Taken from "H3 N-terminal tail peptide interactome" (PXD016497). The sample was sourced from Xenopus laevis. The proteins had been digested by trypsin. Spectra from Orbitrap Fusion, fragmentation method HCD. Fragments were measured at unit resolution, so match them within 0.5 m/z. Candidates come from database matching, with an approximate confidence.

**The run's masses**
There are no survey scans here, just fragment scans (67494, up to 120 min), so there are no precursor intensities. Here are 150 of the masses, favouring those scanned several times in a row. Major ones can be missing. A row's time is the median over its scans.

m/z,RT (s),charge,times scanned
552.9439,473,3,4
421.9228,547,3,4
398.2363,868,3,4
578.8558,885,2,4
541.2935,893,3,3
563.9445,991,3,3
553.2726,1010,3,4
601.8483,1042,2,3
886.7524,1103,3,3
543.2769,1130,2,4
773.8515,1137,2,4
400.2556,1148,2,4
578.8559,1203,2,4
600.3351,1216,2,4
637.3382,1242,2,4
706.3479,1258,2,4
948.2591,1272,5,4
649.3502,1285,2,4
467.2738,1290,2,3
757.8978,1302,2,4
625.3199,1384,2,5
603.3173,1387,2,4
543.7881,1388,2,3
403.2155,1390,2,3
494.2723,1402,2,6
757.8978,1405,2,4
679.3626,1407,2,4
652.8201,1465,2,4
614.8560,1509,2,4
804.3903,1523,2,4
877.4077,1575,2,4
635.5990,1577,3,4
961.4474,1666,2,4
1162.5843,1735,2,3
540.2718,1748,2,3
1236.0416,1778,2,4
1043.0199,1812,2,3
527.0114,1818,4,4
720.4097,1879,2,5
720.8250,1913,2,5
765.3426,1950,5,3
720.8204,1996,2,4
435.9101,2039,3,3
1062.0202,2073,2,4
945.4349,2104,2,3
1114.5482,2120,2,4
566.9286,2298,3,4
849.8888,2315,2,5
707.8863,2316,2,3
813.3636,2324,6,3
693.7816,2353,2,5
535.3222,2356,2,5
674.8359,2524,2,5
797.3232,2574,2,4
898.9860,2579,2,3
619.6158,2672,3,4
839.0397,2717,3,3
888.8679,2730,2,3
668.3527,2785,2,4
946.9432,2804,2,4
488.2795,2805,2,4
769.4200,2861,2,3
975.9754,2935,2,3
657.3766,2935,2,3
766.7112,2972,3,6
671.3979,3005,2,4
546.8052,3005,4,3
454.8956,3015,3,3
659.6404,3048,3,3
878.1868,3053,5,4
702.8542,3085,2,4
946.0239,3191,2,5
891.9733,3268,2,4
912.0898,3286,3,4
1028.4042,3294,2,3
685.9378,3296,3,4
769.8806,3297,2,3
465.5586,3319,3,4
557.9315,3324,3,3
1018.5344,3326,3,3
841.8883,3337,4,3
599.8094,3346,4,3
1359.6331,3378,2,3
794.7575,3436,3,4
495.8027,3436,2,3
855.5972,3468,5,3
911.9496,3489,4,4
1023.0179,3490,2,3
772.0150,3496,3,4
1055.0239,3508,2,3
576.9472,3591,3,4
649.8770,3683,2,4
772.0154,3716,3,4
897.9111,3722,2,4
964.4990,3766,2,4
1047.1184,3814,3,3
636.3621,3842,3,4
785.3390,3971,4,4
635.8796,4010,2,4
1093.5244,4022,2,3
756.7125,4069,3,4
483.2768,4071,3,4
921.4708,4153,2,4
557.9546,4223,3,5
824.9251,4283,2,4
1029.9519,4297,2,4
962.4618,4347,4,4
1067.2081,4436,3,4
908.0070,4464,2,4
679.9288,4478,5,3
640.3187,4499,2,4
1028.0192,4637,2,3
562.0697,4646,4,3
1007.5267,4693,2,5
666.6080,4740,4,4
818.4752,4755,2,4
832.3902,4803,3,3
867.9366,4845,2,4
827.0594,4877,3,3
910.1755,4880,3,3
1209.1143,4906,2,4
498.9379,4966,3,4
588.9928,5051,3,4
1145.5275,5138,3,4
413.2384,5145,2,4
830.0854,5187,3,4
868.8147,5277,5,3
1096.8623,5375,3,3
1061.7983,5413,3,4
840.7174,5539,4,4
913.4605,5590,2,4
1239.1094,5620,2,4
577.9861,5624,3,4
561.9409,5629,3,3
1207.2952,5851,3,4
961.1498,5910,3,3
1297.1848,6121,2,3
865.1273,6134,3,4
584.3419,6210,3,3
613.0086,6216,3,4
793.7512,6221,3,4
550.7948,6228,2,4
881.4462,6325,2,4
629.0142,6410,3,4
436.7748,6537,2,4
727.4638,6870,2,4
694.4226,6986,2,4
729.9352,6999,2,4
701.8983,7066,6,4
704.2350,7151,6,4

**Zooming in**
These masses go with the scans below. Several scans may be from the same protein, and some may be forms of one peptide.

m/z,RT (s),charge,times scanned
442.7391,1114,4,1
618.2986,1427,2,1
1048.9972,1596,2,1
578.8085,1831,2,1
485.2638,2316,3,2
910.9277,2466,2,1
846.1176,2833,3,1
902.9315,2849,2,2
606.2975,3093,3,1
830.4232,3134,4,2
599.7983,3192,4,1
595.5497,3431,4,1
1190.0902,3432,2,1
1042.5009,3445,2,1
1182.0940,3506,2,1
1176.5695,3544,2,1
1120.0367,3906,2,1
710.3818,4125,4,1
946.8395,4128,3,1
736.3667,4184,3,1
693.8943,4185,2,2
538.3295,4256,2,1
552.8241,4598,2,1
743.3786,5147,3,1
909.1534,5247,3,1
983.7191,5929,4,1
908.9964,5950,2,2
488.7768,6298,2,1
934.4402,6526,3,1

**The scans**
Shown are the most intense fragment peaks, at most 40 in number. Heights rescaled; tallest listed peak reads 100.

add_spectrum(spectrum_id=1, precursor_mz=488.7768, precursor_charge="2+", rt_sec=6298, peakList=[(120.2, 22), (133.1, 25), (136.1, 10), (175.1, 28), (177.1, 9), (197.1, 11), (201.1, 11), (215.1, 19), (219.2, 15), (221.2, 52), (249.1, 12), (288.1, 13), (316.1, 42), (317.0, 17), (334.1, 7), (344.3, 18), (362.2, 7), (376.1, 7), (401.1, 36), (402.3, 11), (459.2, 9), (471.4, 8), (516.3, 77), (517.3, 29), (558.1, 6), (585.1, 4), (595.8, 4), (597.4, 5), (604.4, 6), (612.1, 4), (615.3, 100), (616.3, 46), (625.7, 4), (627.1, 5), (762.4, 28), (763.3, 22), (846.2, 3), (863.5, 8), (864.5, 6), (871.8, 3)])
Fragment assignments: y1 +R at 175.1 | y2 +L at 288.1 | y3 +I at 401.1 | y4 +D at 516.3 | y5 +V at 615.3 | y6 +F at 762.4 | y7 +T at 863.5 | b2 +[Acetyl]-AT at 215.1 | b3 +F at 362.2 | y5-H2O at 597.4 | b2-H2O at 197.1 | b5-H2O at 558.1 | a3 at 334.1 | F immonium at 120.2 | y3 M+1 at 402.3 | y4 M+1 at 517.3 | y5 M+1 at 616.3
Sequence: [Acetyl]-ATFVDILR (high, 99%)

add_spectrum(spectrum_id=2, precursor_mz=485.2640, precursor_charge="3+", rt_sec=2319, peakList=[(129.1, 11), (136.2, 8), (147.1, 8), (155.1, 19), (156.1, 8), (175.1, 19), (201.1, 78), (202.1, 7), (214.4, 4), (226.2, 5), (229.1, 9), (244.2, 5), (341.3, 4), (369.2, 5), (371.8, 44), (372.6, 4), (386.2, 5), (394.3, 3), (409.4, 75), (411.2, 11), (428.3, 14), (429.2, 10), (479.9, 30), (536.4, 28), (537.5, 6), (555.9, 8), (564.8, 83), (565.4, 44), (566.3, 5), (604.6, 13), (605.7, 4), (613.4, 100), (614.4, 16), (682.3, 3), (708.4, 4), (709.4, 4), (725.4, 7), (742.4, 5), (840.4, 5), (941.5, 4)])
Fragment assignments: y1 +R at 175.1 | y3 +PR at 428.3 | y6 +NTV at 742.4 | y6++ at 371.8 | y8++ +TD at 479.9 | y9++ +L at 536.4 | y10++ +G at 564.8 | y11++ +P at 613.4 | y11+++ at 409.4 | b2 +DI at 229.1 | y3-NH3 at 411.2 | y6-NH3 at 725.4 | y7-NH3 at 840.4 | y8-NH3 at 941.5 | y10-H2O++ at 555.9 | a2 at 201.1 | y11-H2O++ or y11-NH3++ at 604.6
Sequence: DIPGLTDNTVPRR (high, 99%)

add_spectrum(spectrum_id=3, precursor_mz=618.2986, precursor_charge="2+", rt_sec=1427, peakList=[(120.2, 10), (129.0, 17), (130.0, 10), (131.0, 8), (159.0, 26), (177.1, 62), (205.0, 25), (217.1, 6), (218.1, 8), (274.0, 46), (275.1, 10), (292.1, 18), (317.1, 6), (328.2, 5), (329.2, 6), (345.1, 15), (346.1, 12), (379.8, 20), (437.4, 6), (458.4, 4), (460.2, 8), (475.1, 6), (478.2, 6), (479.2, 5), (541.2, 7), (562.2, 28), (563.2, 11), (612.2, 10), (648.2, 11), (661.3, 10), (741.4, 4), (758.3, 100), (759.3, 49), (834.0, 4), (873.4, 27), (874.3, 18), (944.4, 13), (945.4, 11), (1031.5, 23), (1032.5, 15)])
Fragment assignments: y2 +AK at 218.1 | y3 +Q at 346.1 | y4 +E at 475.1 | y5 +S at 562.2 | y6 +V at 661.3 | y7 +P at 758.3 | y7++ at 379.8 | y8 +D at 873.4 | y8++ at 437.4 | y9 +A at 944.4 | y10 +S at 1031.5 | b2 +GF at 205.0 | b3 +S at 292.1 | b5 +AD at 478.2 | y1-H2O at 129.0 | y3-H2O at 328.2 | y3-NH3 at 329.2 | y7-NH3 at 741.4 | b3-H2O at 274.0 | b4-H2O at 345.1 | b5-H2O at 460.2 | a2 at 177.1 | y5 M+1 at 563.2 | y7 M+1 at 759.3 | y8 M+1 at 874.3 | y10 M+1 at 1032.5
Sequence: GFSADPVSEQAK (high, 99%)

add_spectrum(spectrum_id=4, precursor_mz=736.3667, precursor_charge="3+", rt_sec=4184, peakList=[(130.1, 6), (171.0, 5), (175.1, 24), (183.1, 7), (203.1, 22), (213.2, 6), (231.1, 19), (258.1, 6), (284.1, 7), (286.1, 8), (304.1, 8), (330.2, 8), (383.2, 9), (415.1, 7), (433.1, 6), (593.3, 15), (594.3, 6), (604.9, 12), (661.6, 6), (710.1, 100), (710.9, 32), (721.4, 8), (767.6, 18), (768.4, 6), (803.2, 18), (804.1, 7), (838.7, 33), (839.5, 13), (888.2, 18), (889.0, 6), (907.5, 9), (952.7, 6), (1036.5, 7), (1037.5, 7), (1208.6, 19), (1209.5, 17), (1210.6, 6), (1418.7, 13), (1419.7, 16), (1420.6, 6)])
Fragment assignments: y1 +R at 175.1 | y5 at 593.3 | y6 +K at 721.4 | y7 +W at 907.5 | y8 +E at 1036.5 | y10 +GD at 1208.6 | y10++ at 604.9 | y11++ +L at 661.6 | y12 +P at 1418.7 | y12++ at 710.1 | y13++ +D at 767.6 | y14++ +A at 803.2 | y15++ +A at 838.7 | y16++ +V at 888.2 | y17++ +E at 952.7 | b2 +MA at 203.1 | b3 +T at 304.1 | b4 +E at 433.1 | b3-H2O at 286.1 | b4-H2O at 415.1 | y5 M+1 at 594.3 | y10 M+1 at 1209.5
Sequence: MATEVAADPLGDEWKGYVVR (high, 99%)

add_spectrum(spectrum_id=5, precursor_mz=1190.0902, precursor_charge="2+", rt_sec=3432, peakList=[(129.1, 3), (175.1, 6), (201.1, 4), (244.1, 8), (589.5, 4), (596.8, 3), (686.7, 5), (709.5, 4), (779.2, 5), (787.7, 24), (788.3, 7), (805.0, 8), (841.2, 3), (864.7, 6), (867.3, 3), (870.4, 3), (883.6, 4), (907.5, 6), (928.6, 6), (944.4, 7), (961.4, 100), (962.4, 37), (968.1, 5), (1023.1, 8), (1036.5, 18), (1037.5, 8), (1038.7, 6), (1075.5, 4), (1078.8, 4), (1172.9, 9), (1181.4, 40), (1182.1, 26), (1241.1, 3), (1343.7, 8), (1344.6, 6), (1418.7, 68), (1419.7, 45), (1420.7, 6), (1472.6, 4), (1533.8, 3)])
Fragment assignments: y1 +R at 175.1 | y7 at 907.5 | y8 +E at 1036.5 | y12 at 1418.7 | y13 +D at 1533.8 | b9 at 961.4 | b13 at 1343.7 | b14 +E at 1472.6 | b9-NH3 at 944.4 | a1 at 129.1 | precursor-H2O++ at 1181.4 | b9 M+1 at 962.4 | y8 M+1 at 1037.5 | b13 M+1 at 1344.6 | y12 M+1 at 1419.7
Sequence: RMATEVSADPLGDEWKGYVVR (fairly high, 85%); else RM[Oxidation]ATEVAADPLGDEWKGYVVR (very low, 5%)
The evidence is split between these peptides.

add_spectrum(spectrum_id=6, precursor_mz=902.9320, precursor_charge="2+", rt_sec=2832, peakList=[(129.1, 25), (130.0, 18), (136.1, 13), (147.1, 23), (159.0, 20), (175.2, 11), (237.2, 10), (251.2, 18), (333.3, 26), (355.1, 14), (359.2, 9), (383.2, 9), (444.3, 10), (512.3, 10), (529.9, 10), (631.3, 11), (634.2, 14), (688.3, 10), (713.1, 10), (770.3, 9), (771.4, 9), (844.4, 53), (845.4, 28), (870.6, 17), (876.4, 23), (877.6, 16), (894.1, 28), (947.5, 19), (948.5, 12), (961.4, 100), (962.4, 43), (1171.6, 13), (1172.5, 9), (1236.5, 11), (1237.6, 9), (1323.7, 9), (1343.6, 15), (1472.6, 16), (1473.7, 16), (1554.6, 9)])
Relative to scan 5, this peptide measures about 574.32 Da lighter. Shared peaks include that scan's b9, b13 and b14. Moved by the same mass: scan 5's y7 to 333.3 (y2 here), y12 to 844.4 (y7 here).
Fragment assignments: y1 +K at 147.1 | y2 +W at 333.3 | y5 +GDE at 634.2 | y7 +PL at 844.4 | b3 +RMA at 359.2 | b6 +TEV at 688.3 | b9 +SAD at 961.4 | b10++ +P at 529.9 | b11 +L at 1171.6 | b13 +GD at 1343.6 | b14 +E at 1472.6 | y3-H2O at 444.3 | a1 or y1-H2O at 129.1 | precursor-H2O++ at 894.1 | W immonium at 159.0 | y7 M+1 at 845.4 | b9 M+1 at 962.4 | b11 M+1 at 1172.5 | b14 M+1 at 1473.7
Sequence: RMATEVSADPLGDEWK (high, 99%)

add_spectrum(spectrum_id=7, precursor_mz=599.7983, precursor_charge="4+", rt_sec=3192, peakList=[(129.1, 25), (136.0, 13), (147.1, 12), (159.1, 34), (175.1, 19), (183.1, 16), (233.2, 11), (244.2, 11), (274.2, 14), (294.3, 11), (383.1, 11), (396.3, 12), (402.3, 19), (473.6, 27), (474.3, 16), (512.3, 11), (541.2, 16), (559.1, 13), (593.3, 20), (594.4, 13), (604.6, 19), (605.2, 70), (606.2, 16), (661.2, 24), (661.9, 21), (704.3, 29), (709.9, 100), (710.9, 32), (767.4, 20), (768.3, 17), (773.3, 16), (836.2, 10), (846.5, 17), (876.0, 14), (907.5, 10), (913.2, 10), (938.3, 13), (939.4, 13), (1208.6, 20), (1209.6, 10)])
Fragment assignments: y1 +R at 175.1 | y2 +V at 274.2 | y5 +GYV at 593.3 | y7 +WK at 907.5 | y10 +GDE at 1208.6 | y11++ +L at 661.2 | y12++ +P at 709.9 | y12+++ at 473.6 | y13++ +D at 767.4 | y13+++ at 512.3 | y15++ +SA at 846.5 | b5 at 605.2 | b6 +V at 704.3 | b7++ +S at 396.3 | b7-H2O at 773.3 | a1 at 129.1 | Y immonium at 136.0 | W immonium at 159.1 | b5 M+1 at 606.2 | y10 M+1 at 1209.6
Sequence: RM[Oxidation]ATEVSADPLGDEWKGYVVR isolated at M+1 (high, 99%)

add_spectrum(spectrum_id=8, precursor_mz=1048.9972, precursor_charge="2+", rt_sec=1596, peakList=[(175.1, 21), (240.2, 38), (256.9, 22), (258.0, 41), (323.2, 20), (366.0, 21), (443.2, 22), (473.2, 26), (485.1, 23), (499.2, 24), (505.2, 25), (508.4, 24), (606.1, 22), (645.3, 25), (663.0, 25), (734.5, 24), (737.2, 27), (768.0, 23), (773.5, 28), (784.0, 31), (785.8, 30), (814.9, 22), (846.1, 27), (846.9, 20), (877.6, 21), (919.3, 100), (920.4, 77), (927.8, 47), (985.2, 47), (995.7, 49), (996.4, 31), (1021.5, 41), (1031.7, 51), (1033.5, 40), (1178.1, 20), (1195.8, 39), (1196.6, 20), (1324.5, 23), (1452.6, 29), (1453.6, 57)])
Fragment assignments: y1 +R at 175.1 | y4 +DNT at 505.2 | y5 +T at 606.1 | y6 +Q at 734.5 | y8 +GQ at 919.3 | y10 +YI at 1195.8 | y11 +E at 1324.5 | y11++ at 663.0 | y12 +Q at 1452.6 | b6 at 645.3 | b7 +Q at 773.5 | y14-H2O++ at 846.1 | b3-H2O at 258.0 | b5-H2O at 499.2 | y10 M+1 at 1196.6
Sequence: TSSIQQQEYIGQQTDNTR (fairly high, 90%)

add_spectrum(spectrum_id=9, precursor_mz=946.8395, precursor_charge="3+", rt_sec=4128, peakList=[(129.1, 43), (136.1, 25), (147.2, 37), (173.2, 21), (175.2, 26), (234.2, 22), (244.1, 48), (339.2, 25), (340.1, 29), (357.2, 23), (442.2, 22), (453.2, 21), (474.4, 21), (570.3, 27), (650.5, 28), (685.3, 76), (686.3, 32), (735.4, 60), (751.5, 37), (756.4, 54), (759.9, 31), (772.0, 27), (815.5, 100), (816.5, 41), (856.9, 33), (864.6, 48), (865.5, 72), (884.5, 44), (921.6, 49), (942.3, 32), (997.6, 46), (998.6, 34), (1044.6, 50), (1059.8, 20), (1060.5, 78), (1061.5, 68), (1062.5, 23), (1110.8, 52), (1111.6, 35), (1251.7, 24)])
Fragment assignments: y1 +K at 147.2 | y2 +S at 234.2 | y6 at 685.3 | y7 +A at 756.4 | y8 +Q at 884.5 | y9 +L at 997.6 | y10 +L at 1110.8 | b3 +AMH at 340.1 | b4 +L at 453.2 | b8++ at 474.4 | b9 +L at 1060.5 | b13++ at 751.5 | b14++ +Q at 815.5 | b16++ +VL at 921.6 | y1-H2O at 129.1 | y5-H2O or b10-H2O++ at 570.3 | y6 M+1 at 686.3 | y9 M+1 at 998.6 | y10 M+1 at 1111.6
Sequence: AMHLDNHQLPTQDQVLLQAPIQLSK (high, 99%)

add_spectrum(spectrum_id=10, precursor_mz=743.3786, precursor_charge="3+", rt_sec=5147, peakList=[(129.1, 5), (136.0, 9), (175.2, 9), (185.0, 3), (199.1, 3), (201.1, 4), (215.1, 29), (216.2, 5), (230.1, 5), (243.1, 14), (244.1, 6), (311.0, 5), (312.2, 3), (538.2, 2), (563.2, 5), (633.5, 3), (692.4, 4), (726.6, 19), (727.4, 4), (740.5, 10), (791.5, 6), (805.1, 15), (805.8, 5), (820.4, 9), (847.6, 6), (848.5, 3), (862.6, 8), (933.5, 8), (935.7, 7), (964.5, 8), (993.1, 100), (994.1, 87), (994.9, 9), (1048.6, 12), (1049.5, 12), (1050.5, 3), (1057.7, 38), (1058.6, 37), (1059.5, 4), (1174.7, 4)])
Fragment assignments: y1 +R at 175.2 | y4 +QFL at 563.2 | y5 +E at 692.4 | y6 +Q at 820.4 | y7 +L at 933.5 | y11++ at 740.5 | y12++ +E at 805.1 | y13++ +D at 862.6 | y15++ +GF at 964.5 | y16++ +G at 993.1 | y17++ +E at 1057.7 | b2 +IE at 243.1 | y17-H2O++ at 1048.6 | a2 at 215.1 | Y immonium at 136.0
Sequence: IEGGFDEYRNILQEQFLR isolated at M+1 (high, 99%)

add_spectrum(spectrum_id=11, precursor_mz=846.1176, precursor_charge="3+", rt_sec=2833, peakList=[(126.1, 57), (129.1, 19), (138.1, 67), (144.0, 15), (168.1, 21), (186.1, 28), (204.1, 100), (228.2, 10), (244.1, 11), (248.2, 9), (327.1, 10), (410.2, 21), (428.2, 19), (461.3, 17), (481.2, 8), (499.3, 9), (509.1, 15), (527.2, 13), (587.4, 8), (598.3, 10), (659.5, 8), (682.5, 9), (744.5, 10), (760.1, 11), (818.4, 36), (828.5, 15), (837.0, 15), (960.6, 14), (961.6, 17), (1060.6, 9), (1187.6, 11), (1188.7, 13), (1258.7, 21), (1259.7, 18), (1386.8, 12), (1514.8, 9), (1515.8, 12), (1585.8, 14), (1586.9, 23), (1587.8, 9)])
Fragment assignments: -
Sequence: no peptide assigned

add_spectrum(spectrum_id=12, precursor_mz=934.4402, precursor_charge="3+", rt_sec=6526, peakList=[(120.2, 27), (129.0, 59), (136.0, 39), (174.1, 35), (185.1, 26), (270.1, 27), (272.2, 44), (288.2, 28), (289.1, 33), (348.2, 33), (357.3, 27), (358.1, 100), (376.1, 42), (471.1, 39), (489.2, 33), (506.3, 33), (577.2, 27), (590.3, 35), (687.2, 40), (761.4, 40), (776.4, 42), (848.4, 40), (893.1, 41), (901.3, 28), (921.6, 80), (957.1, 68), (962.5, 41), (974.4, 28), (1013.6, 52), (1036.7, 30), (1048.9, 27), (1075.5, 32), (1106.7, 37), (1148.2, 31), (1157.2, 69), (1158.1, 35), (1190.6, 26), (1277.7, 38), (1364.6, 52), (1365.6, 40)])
Fragment assignments: y2 +PR at 272.2 | y4 +PH at 506.3 | y5 +A at 577.2 | y7 +PS at 761.4 | y8 +S at 848.4 | y9 +N at 962.5 | y10 +L at 1075.5 | y11 +D at 1190.6 | y12 +S at 1277.7 | y13 +S at 1364.6 | y17++ at 893.1 | y18++ +G at 921.6 | y19++ +A at 957.1 | y20++ +L at 1013.6 | y21++ +A at 1048.9 | y22++ +D at 1106.7 | y23++ +T at 1157.2 | b1 +[Acetyl]-M at 174.1 | b2 +D at 289.1 | b3 +S at 376.1 | b4 +L at 489.2 | b5 +T at 590.3 | b3-H2O at 358.1 | b6-H2O at 687.2 | a3 at 348.2 | b7 or y15++ at 776.4 | F immonium at 120.2 | y13 M+1 at 1365.6
Sequence: [Acetyl]-MDSLTDALAGSFSVSSDLNSPSAPHPR (high, 99%)

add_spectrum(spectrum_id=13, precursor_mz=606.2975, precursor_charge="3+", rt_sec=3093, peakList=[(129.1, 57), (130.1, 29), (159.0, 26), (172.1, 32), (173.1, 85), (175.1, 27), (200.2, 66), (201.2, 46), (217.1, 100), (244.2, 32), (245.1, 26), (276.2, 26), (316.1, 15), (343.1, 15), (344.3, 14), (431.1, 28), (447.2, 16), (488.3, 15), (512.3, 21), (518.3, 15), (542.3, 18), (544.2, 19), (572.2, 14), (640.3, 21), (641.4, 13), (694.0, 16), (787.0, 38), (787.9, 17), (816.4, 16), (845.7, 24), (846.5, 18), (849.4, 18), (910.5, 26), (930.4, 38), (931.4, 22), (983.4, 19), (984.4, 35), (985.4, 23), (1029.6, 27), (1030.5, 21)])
Fragment assignments: y2 +EK at 276.2 | y4 +PD at 488.3 | y7 +TAR at 816.4 | y8 +N at 930.4 | y9 +V at 1029.6 | y10++ +I at 572.2 | y12++ +ED at 694.0 | y14++ +DA at 787.0 | b4 at 431.1 | y1-H2O at 129.1 | b9-H2O at 983.4 | a2 at 217.1 | y8 M+1 at 931.4 | y9 M+1 at 1030.5
Sequence: MLDAEDIVNTARPDEK (fairly high, 95%)

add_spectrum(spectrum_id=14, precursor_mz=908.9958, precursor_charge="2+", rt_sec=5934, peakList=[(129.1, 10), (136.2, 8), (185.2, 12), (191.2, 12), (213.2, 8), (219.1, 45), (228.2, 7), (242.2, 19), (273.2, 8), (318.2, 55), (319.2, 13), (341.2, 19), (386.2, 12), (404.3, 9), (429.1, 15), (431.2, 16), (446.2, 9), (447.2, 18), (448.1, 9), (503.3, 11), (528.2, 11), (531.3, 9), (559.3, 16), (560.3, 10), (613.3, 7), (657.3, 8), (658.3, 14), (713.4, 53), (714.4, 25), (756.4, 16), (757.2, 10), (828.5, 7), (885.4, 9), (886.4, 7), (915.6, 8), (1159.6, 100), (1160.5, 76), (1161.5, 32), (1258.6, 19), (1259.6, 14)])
Fragment assignments: y3 +EQK at 404.3 | y4 +V at 503.3 | y6 +PL at 713.4 | y7 +D at 828.5 | y8 +S at 915.6 | y10 +PF at 1159.6 | y11 +V at 1258.6 | b2 +AF at 219.1 | b3 +V at 318.2 | b4 +L at 431.2 | b5 +Q at 559.3 | b6 +V at 658.3 | y1-H2O at 129.1 | y3-H2O at 386.2 | b8-NH3 at 885.4 | a2 at 191.2 | a5 at 531.3 | y6 M+1 at 714.4 | y10 M+1 at 1160.5 | y11 M+1 at 1259.6
Sequence: AFVLQVPFSDPLVEQK (high, 99%)

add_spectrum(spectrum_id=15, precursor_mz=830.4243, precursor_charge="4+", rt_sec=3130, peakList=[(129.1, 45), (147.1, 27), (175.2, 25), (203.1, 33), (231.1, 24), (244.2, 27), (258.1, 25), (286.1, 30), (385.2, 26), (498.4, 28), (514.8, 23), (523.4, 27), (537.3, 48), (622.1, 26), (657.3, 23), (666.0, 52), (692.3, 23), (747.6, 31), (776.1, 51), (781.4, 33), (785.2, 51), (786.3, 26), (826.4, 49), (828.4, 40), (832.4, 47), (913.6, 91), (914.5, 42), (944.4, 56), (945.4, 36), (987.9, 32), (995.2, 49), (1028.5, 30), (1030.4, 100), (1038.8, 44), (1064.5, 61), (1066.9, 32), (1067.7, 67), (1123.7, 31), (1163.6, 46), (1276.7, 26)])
Fragment assignments: y1 +K at 147.1 | y14++ at 692.3 | y16++ +GE at 785.2 | y17++ +S at 828.4 | y19++ +GI at 913.6 | y20++ +Y at 995.2 | y21++ +S at 1038.8 | y22++ +G at 1066.9 | y23++ +L at 1123.7 | y27+++ at 944.4 | y29+++ +EE at 1030.4 | b2 +TE at 231.1 | b8++ at 537.3 | b10++ +LG at 622.1 | b11++ +S at 666.0 | b14++ +YGI at 832.4 | y1-H2O at 129.1 | y2-NH3 at 258.1 | a2 at 203.1 | y8 or b12++ at 747.6 | b13++ or y16-H2O++ at 776.1
Sequence: TEEEYRHQLGSYGISGELAVRPVASLSGGQK (fairly high, 90%)

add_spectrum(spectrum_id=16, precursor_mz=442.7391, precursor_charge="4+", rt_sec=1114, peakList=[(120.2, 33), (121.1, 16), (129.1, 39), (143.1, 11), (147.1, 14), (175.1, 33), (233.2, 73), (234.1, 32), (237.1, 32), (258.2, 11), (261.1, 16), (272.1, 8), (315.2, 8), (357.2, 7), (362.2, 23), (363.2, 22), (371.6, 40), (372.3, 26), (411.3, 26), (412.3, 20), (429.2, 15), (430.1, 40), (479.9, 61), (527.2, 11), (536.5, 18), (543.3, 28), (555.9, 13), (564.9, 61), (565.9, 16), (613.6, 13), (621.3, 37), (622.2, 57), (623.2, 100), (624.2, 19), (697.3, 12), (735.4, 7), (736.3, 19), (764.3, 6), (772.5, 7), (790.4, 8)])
Against scan 2, the neutral mass is about 314.16 Da heavier. Shared peaks include scan 2's y1, y8++, y9++, y10++ and y11++. Moved by the same mass: that scan's b2 to 543.3 (b5 here).
Fragment assignments: y1 +R at 175.1 | y4 +VPR at 527.2 | y7++ +DNT at 429.2 | y8++ +T at 479.9 | y9++ +L at 536.5 | y10++ +G at 564.9 | y11++ +P at 613.6 | b3 +GEK at 315.2 | b4 +D at 430.1 | b5 +I at 543.3 | b5++ at 272.1 | b7 +PG at 697.3 | b12++ at 621.3 | y3-NH3 at 411.3 | y10-H2O++ at 555.9
Sequence: GEKDIPGLTDNTVPRR (high, 99%)

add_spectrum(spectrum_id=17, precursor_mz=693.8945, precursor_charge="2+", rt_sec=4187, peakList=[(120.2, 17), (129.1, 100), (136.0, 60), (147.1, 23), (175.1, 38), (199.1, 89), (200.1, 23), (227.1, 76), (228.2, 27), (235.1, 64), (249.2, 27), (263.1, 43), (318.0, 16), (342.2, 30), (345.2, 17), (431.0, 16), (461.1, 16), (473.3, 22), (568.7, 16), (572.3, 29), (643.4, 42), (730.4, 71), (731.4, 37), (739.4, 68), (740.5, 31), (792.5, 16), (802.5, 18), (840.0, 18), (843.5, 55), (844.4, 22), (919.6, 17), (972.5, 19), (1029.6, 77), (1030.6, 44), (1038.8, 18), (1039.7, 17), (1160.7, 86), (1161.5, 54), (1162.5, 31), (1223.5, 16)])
Fragment assignments: y1 +R at 175.1 | y3 +GI at 345.2 | y4 +Q at 473.3 | y5 +V at 572.3 | y6 +A at 643.4 | y7 +S at 730.4 | y8 +L at 843.5 | y9 +E at 972.5 | y10 +G at 1029.6 | y11 +M at 1160.7 | b2 +LL at 227.1 | a2 at 199.1 | y7 M+1 at 731.4 | y8 M+1 at 844.4 | y10 M+1 at 1030.6 | y11 M+1 at 1161.5
Sequence: LLMGELSAVQGIR (high, 99%)

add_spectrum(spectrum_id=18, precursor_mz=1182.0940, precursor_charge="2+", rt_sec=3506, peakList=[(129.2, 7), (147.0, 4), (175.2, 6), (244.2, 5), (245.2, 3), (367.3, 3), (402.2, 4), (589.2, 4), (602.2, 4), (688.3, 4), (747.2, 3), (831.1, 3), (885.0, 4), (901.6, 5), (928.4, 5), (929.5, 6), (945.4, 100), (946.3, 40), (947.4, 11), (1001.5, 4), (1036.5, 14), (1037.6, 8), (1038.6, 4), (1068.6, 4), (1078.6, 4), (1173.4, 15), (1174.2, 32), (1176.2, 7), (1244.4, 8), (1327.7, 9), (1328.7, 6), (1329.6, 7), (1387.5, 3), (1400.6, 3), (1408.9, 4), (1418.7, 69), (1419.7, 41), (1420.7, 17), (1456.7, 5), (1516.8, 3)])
Relative to scan 4, the neutral mass is about 156.10 Da heavier. Recurring here: that scan's y1, y8 and y12. Moved by the same mass: that scan's b4 to 589.2 (b5 here).
Fragment assignments: y1 +R at 175.2 | y8 at 1036.5 | y12 at 1418.7 | b5 at 589.2 | b6 +V at 688.3 | b9 +AAD at 945.4 | b13 at 1327.7 | b14 +E at 1456.7 | y12-H2O at 1400.6 | y13-NH3 at 1516.8 | b9-NH3 at 928.4 | a1 at 129.2 | precursor-H2O++ at 1173.4 | b9 M+1 at 946.3 | y8 M+1 at 1037.6 | b13 M+1 at 1328.7 | y12 M+1 at 1419.7
Sequence: RMATEVAADPLGDEWKGYVVR (fairly high, 90%)

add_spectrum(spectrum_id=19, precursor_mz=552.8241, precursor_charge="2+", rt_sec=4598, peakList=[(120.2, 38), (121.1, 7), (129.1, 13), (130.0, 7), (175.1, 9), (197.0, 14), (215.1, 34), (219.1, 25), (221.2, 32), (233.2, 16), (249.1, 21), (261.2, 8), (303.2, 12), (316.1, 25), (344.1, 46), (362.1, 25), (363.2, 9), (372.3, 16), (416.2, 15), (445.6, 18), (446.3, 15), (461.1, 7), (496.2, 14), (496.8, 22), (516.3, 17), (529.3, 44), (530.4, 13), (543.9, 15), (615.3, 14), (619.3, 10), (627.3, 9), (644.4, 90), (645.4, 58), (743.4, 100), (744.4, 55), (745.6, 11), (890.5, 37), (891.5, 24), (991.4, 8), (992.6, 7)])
Relative to scan 1, the neutral mass is about 128.09 Da heavier. Recurring here: that scan's b2 and b3. Shifted by that mass: scan 1's y1 to 303.2 (y2 here), y2 to 416.2 (y3 here), y3 to 529.3 (y4 here), y4 to 644.4 (y5 here), y5 to 743.4 (y6 here).
Fragment assignments: y2 +RK at 303.2 | y3 +L at 416.2 | y4 +I at 529.3 | y5 +D at 644.4 | y6 +V at 743.4 | y6++ at 372.3 | y7 +F at 890.5 | y8++ +T at 496.8 | b2 +[Acetyl]-AT at 215.1 | b3 +F at 362.1 | b4 +V at 461.1 | y1-H2O at 129.1 | y5-NH3 at 627.3 | b2-H2O at 197.0 | b3-H2O at 344.1 | precursor-H2O++ at 543.9 | F immonium at 120.2 | y4 M+1 at 530.4 | y6 M+1 at 744.4 | y7 M+1 at 891.5
Sequence: [Acetyl]-ATFVDILRK (high, 99%)

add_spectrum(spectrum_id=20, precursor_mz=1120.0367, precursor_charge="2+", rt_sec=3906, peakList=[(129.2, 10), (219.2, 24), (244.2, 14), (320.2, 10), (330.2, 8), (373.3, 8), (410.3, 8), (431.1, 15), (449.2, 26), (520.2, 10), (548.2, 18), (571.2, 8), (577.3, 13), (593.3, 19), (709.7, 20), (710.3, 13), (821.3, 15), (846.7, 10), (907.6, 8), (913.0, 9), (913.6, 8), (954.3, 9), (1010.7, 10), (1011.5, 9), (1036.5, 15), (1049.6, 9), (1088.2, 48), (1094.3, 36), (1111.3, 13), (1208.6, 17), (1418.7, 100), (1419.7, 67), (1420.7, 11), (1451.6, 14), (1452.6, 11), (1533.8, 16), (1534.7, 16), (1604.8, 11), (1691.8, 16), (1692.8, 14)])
Relative to scan 5, the neutral mass is about 140.11 Da lighter. The peaks in common include that scan's y7, y8, y12 and y13. Shifted by that mass: that scan's b9 to 821.3 (b8 here).
Fragment assignments: y3 +VVR at 373.3 | y5 +GY at 593.3 | y7 +WK at 907.6 | y8 +E at 1036.5 | y10 +GD at 1208.6 | y12 +PL at 1418.7 | y12++ at 710.3 | y13 +D at 1533.8 | y14 +A at 1604.8 | y15 +S at 1691.8 | y15++ at 846.7 | b2 +M[Oxidation]A at 219.2 | b3 +T at 320.2 | b4 +E at 449.2 | b5 +V at 548.2 | b8 +SAD at 821.3 | b4-H2O at 431.1 | a5 at 520.2 | precursor-H2O++ at 1111.3 | y12 M+1 at 1419.7 | y13 M+1 at 1534.7 | y15 M+1 at 1692.8
Sequence: M[Oxidation]ATEVSADPLGDEWKGYVVR (high, 99%)

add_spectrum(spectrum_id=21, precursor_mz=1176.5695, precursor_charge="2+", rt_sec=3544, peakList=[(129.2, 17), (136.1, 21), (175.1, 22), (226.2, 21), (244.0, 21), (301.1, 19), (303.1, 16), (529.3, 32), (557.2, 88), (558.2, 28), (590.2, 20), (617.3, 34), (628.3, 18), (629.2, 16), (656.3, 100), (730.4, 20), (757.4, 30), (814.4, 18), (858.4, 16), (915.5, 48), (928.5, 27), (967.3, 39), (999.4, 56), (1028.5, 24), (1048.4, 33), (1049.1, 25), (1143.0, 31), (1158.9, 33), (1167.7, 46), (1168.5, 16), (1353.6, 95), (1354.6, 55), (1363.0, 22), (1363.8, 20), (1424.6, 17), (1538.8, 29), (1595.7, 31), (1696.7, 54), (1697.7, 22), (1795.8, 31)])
Fragment assignments: y1 +R at 175.1 | y2 +Q at 303.1 | y5 +GQE at 617.3 | y6 +L at 730.4 | y7 +Q at 858.4 | y8 +G at 915.5 | y9 +I at 1028.5 | y12 +PNN at 1353.6 | y13 +A at 1424.6 | y15 +GG at 1538.8 | y16 +G at 1595.7 | y17 +T at 1696.7 | y18 +V at 1795.8 | y19++ +H at 967.3 | y20++ +Y at 1048.4 | b4 at 557.2 | b5 +V at 656.3 | b6 +T at 757.4 | b7 +G at 814.4 | b9 +GG at 928.5 | b10 +A at 999.4 | a5 at 628.3 | precursor-H2O++ at 1167.7 | Y immonium at 136.1 | b4 M+1 at 558.2 | y12 M+1 at 1354.6 | y17 M+1 at 1697.7
Sequence: [Acetyl]-VDYHVTGGGAPNNIGQLGQEQR (high, 99%)

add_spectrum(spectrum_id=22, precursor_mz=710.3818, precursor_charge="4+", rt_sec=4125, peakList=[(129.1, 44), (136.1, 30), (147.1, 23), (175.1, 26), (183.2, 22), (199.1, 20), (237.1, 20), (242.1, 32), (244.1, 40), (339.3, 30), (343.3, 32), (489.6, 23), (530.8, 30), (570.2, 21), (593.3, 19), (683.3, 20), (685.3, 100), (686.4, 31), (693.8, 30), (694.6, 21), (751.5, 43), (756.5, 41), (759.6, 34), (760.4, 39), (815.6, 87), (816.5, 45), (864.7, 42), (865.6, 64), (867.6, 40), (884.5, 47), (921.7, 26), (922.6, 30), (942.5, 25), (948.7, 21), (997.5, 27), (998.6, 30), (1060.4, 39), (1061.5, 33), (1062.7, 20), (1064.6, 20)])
The same neutral mass as scan 9, at another charge and at about the same time. Shared peaks include scan 9's b13++, b14++, b16++, y1, y6, y7, y8 and y9.
Fragment assignments: y1 +K at 147.1 | y6 at 685.3 | y6++ at 343.3 | y7 +A at 756.5 | y8 +Q at 884.5 | y9 +L at 997.5 | b9 at 1060.4 | b9++ at 530.8 | b12++ +PTQ at 693.8 | b13++ +D at 751.5 | b14++ +Q at 815.6 | b15++ +V at 864.7 | b16++ +L at 921.7 | y1-H2O at 129.1 | a2 at 175.1 | y6 M+1 at 686.4 | b9 M+1 at 1061.5
Sequence: AMHLDNHQLPTQDQVLLQAPIQLSK (fairly high, 90%)

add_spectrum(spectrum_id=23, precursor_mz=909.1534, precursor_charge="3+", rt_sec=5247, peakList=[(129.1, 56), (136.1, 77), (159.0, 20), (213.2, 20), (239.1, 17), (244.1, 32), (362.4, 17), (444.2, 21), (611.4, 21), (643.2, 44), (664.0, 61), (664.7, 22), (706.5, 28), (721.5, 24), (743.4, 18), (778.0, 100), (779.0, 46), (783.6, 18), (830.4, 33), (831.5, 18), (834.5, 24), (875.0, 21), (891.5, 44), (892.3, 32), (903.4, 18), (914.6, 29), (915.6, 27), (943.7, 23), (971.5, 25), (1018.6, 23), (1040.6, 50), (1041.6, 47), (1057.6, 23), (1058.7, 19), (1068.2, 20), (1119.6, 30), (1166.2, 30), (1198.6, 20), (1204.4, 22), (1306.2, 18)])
Fragment assignments: y4 at 444.2 | y7 +AVE at 743.4 | y8 +S at 830.4 | y9 +I at 943.7 | y10 +N at 1057.6 | y12++ +DL at 643.2 | y23++ at 1306.2 | b10 at 1198.6 | b11++ +Q at 664.0 | b13++ +LD at 778.0 | b14++ +L at 834.5 | b15++ +N at 891.5 | y1-H2O at 129.1 | y10-NH3 at 1040.6 | Y immonium at 136.1 | y8 M+1 at 831.5 | y10 M+1 at 1058.7
Sequence: IGYFSQHHIDQLDLNISAVELLAK isolated at M+1 (fairly high, 90%)

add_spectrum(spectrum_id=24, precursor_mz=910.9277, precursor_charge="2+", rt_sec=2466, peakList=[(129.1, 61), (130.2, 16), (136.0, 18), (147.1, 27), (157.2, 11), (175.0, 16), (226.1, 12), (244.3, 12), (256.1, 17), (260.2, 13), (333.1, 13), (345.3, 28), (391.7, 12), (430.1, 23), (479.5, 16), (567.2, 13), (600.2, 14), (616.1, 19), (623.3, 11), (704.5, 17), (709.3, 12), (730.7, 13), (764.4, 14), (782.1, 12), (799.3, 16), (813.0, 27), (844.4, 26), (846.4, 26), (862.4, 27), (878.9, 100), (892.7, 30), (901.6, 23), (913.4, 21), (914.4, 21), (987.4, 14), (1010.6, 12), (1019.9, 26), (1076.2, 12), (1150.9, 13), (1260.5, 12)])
Against scan 6, the neutral mass is about 15.99 Da heavier. The peaks in common include that scan's y1, y2 and y7. Moved by the same mass: that scan's b6 to 704.5.
Fragment assignments: y1 +K at 147.1 | y2 +W at 333.1 | y7 at 844.4 | b6 at 704.5 | b8 +SA at 862.4 | a1 or y1-H2O at 129.1
Sequence: RM[Oxidation]ATEVSADPLGDEWK (fairly high, 90%)

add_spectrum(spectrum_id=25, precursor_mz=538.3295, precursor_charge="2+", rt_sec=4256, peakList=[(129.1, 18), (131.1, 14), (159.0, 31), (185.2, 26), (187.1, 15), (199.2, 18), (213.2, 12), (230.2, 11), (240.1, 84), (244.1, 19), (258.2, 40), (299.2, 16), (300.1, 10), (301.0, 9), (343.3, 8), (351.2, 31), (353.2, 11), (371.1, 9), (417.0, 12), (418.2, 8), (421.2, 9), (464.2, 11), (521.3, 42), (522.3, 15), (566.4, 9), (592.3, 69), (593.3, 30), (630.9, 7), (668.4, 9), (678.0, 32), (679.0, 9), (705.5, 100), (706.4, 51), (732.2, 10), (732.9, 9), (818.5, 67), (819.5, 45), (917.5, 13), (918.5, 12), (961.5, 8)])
Fragment assignments: y3 +GFK at 351.2 | y4 +L at 464.2 | y5 +G at 521.3 | y6 +A at 592.3 | y7 +L at 705.5 | y8 +I at 818.5 | y9 +V at 917.5 | b2 +AS at 159.0 | b3 +V at 258.2 | b4 +I at 371.1 | y1-H2O at 129.1 | b3-H2O at 240.1 | b4-H2O at 353.2 | a2 at 131.1 | a3 at 230.2 | y5 M+1 at 522.3 | y6 M+1 at 593.3 | y7 M+1 at 706.4 | y8 M+1 at 819.5
Sequence: ASVILAGLGFK (high, 99%)

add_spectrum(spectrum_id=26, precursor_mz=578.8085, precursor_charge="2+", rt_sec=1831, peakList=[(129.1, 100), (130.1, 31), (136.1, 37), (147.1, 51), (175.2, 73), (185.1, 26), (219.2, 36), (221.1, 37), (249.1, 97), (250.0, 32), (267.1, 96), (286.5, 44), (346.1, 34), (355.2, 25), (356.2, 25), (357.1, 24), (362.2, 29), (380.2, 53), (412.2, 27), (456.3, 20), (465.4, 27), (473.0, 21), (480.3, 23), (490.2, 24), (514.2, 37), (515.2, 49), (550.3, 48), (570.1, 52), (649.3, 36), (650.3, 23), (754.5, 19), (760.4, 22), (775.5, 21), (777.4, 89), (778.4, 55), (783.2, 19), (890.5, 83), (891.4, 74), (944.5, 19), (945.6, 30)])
Fragment assignments: y1 +R at 175.2 | y4 +FID at 550.3 | y5 +V at 649.3 | y6 +Q at 777.4 | y7 +I at 890.5 | y8++ +H at 514.2 | b2 +EH at 267.1 | b3 +I at 380.2 | b6 +QVF at 754.5 | y6-NH3 at 760.4 | b2-H2O at 249.1 | b3-H2O at 362.2 | b4-H2O at 490.2 | precursor-H2O++ at 570.1 | y6 M+1 at 778.4
Sequence: EHIQVFIDR (high, 99%)

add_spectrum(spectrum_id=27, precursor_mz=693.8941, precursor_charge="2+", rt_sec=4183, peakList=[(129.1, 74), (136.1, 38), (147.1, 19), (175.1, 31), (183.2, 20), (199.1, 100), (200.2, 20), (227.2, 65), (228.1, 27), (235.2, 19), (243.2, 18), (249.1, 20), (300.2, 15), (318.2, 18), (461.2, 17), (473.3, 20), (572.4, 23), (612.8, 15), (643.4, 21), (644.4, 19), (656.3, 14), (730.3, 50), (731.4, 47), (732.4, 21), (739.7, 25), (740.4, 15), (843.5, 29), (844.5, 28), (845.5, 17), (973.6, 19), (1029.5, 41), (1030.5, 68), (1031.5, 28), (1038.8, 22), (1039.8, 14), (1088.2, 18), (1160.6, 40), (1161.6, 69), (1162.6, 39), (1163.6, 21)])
Same precursor as scan 17 and at about the same time. Shared peaks include that scan's y1, y4, y5, y6, y7, y8, y10 and y11.
Fragment assignments: y1 +R at 175.1 | y4 +QGI at 473.3 | y5 +V at 572.4 | y6 +A at 643.4 | y7 +S at 730.3 | y8 +L at 843.5 | y10 +GE at 1029.5 | y11 +M at 1160.6 | b2 +LL at 227.2 | a2 at 199.1
Sequence: LLMGELSAVQGIR (high, 99%)

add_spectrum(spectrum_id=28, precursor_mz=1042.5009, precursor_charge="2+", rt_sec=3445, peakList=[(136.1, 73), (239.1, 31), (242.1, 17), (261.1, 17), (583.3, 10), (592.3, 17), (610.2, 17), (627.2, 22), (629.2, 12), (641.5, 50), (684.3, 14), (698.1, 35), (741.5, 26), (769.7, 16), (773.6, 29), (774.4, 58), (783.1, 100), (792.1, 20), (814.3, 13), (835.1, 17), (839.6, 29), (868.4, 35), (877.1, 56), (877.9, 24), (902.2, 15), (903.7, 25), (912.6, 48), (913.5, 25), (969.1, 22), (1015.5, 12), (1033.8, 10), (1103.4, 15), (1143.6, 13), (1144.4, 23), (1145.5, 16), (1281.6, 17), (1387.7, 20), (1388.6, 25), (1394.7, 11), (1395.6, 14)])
Fragment assignments: y2 +LE at 261.1 | y15++ at 835.1 | b7 at 610.2 | b9 +YE at 902.2 | b10 +L at 1015.5 | b11 +E at 1144.4 | b12 +H at 1281.6 | b12++ at 641.5 | b13 +L at 1394.7 | b13++ at 698.1 | b14++ +S at 741.5 | b15++ +T at 792.1 | b17++ +IG at 877.1 | b18++ +A at 912.6 | b19++ +L at 969.1 | precursor-H2O++ at 1033.8 | Y immonium at 136.1 | b11 M+1 at 1145.5
Sequence: GTAEGGHYELEHLSTIGALE (high, 99%)

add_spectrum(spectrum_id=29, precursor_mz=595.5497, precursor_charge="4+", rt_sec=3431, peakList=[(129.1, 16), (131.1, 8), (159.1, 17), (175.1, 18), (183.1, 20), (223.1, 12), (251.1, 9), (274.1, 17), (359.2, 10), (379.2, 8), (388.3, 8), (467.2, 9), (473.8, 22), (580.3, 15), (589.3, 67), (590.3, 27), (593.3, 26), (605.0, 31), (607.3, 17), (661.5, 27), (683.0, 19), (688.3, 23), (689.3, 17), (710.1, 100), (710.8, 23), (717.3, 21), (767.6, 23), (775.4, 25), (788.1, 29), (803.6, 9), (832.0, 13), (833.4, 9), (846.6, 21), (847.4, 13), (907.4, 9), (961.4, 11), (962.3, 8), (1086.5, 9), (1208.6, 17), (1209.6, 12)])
Same neutral mass as scan 5, at another charge and at about the same time. Shared peaks include scan 5's b9, y1 and y7.
Fragment assignments: y1 +R at 175.1 | y2 +V at 274.1 | y5 +GYV at 593.3 | y7 +WK at 907.4 | y10 +GDE at 1208.6 | y10++ at 605.0 | y11++ +L at 661.5 | y12++ +P at 710.1 | y12+++ at 473.8 | y13++ +D at 767.6 | y15++ +SA at 846.6 | b3 +RMA at 359.2 | b5 +TE at 589.3 | b6 +V at 688.3 | b7 +S at 775.4 | b7++ at 388.3 | b9 +AD at 961.4 | a1 at 129.1 | W immonium at 159.1 | b5 M+1 at 590.3 | b9 M+1 at 962.3 | y10 M+1 at 1209.6
Sequence: RMATEVSADPLGDEWKGYVVR (high, 99%)

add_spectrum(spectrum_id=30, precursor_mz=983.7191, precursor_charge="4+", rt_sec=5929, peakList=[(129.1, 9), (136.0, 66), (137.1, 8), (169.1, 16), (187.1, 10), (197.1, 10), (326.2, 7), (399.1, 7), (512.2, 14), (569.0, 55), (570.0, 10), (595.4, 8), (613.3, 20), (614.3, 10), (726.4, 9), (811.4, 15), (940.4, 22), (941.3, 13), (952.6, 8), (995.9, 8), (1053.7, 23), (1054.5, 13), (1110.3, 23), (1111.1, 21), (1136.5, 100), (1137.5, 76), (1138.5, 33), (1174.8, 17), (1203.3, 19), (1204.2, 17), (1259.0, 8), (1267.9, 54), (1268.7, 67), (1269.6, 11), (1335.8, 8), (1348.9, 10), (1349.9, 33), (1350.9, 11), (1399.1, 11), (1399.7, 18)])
Fragment assignments: y7 at 811.4 | y8 +E at 940.4 | y10 +PV at 1136.5 | y10++ at 569.0 | b4 at 399.1 | b5 +I at 512.2 | b6 +T at 613.3 | b18++ at 952.6 | b19++ +S at 995.9 | b20++ +D at 1053.7 | b21++ +I at 1110.3 | b23++ +EG at 1203.3 | b24++ +E at 1267.9 | b25++ +Y at 1348.9 | b26++ +V at 1399.1 | y1-H2O at 129.1 | b22++ or b33+++ at 1174.8 | Y immonium at 136.0 | b6 M+1 at 614.3 | y8 M+1 at 941.3 | y10 M+1 at 1137.5
Sequence: GHGFITPEDGGPDIFLHISDIEGEYVPVEGDEVTYK (fairly high, 90%)

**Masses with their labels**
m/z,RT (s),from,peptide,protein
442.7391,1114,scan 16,GEKDIPGLTDNTVPRR,rps6
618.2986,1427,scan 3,GFSADPVSEQAK,zpy1.S
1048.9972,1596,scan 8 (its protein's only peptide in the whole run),TSSIQQQEYIGQQTDNTR,Uncharacterized protein C6orf132 isoform X1 (A0A1L8HDX2) (rests on one peptide)
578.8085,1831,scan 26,EHIQVFIDR,ATP-binding cassette sub-family F member 3 (Q7ZX02)
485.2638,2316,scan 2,DIPGLTDNTVPRR,rps6
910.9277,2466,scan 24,RM[Oxidation]ATEVSADPLGDEWK,a variant or close relative of rps6
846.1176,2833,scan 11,no label,-
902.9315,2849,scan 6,RMATEVSADPLGDEWK,a variant or close relative of rps6
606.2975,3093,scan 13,MLDAEDIVNTARPDEK,actn4.S
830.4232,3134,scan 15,TEEEYRHQLGSYGISGELAVRPVASLSGGQK,a variant or close relative of ATP-binding cassette sub-family F member 3 (Q7ZX02)
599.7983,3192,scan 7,RM[Oxidation]ATEVSADPLGDEWKGYVVR isolated at M+1,a variant or close relative of rps6
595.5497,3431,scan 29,RMATEVSADPLGDEWKGYVVR,a variant or close relative of rps6
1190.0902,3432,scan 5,RMATEVSADPLGDEWKGYVVR,a variant or close relative of rps6
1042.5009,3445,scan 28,GTAEGGHYELEHLSTIGALE,snupn.L
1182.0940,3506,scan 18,RMATEVAADPLGDEWKGYVVR,rps6
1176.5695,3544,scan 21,[Acetyl]-VDYHVTGGGAPNNIGQLGQEQR,actn4.S
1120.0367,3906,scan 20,M[Oxidation]ATEVSADPLGDEWKGYVVR,a variant or close relative of rps6
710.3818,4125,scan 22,AMHLDNHQLPTQDQVLLQAPIQLSK,a variant or close relative of ATP-binding cassette sub-family F member 3 (Q7ZX02)
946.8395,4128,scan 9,AMHLDNHQLPTQDQVLLQAPIQLSK,a variant or close relative of ATP-binding cassette sub-family F member 3 (Q7ZX02)
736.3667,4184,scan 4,MATEVAADPLGDEWKGYVVR,rps6
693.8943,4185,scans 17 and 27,LLMGELSAVQGIR,ATP-binding cassette sub-family F member 3 (Q7ZX02)
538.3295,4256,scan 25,ASVILAGLGFK,ATP-binding cassette sub-family F member 3 (Q7ZX02)
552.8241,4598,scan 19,[Acetyl]-ATFVDILRK,a variant or close relative of ATP-binding cassette sub-family F member 3 (Q7ZX02)
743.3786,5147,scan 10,IEGGFDEYRNILQEQFLR isolated at M+1,ATP-binding cassette sub-family F member 3 (Q7ZX02)
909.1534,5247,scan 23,IGYFSQHHIDQLDLNISAVELLAK isolated at M+1,ATP-binding cassette sub-family F member 3 (Q7ZX02)
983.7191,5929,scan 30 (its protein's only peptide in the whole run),GHGFITPEDGGPDIFLHISDIEGEYVPVEGDEVTYK,carhsp1.S (rests on one peptide)
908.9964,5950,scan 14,AFVLQVPFSDPLVEQK,zpy1.S
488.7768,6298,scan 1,[Acetyl]-ATFVDILR,ATP-binding cassette sub-family F member 3 (Q7ZX02)
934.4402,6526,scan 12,[Acetyl]-MDSLTDALAGSFSVSSDLNSPSAPHPR,snupn.L

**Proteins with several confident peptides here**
- Scans 1, 9, 10, 15, 17, 19, 22, 23, 25, 26 and 27: 9 peptides of ATP-binding cassette sub-family F member 3 (LOC398565, Q7ZX02) or of its close relatives.
- Scans 2, 4, 5, 6, 7, 16, 18, 20, 24 and 29: 7 peptides of Small ribosomal subunit protein eS6 (rps6, P39017) or of its close relatives.
- Scans 3 and 14: 2 peptides of MGC86501 protein (zpy1.S, Q66IN3). These scans cover residues 442-457 and 722-733 of its 945 residues.
- Scans 12 and 28: 2 peptides of Snurportin-1 (snupn.L, A0A8J0UQW7). These scans cover residues 18-44 and 341-360 of its 360 residues.
- Scans 13 and 21: 2 peptides of Actinin alpha 4 S homeolog isoform X2 (actn4.S, A0A8J1LN98). These scans cover residues 2-23 and 233-248 of its 926 residues.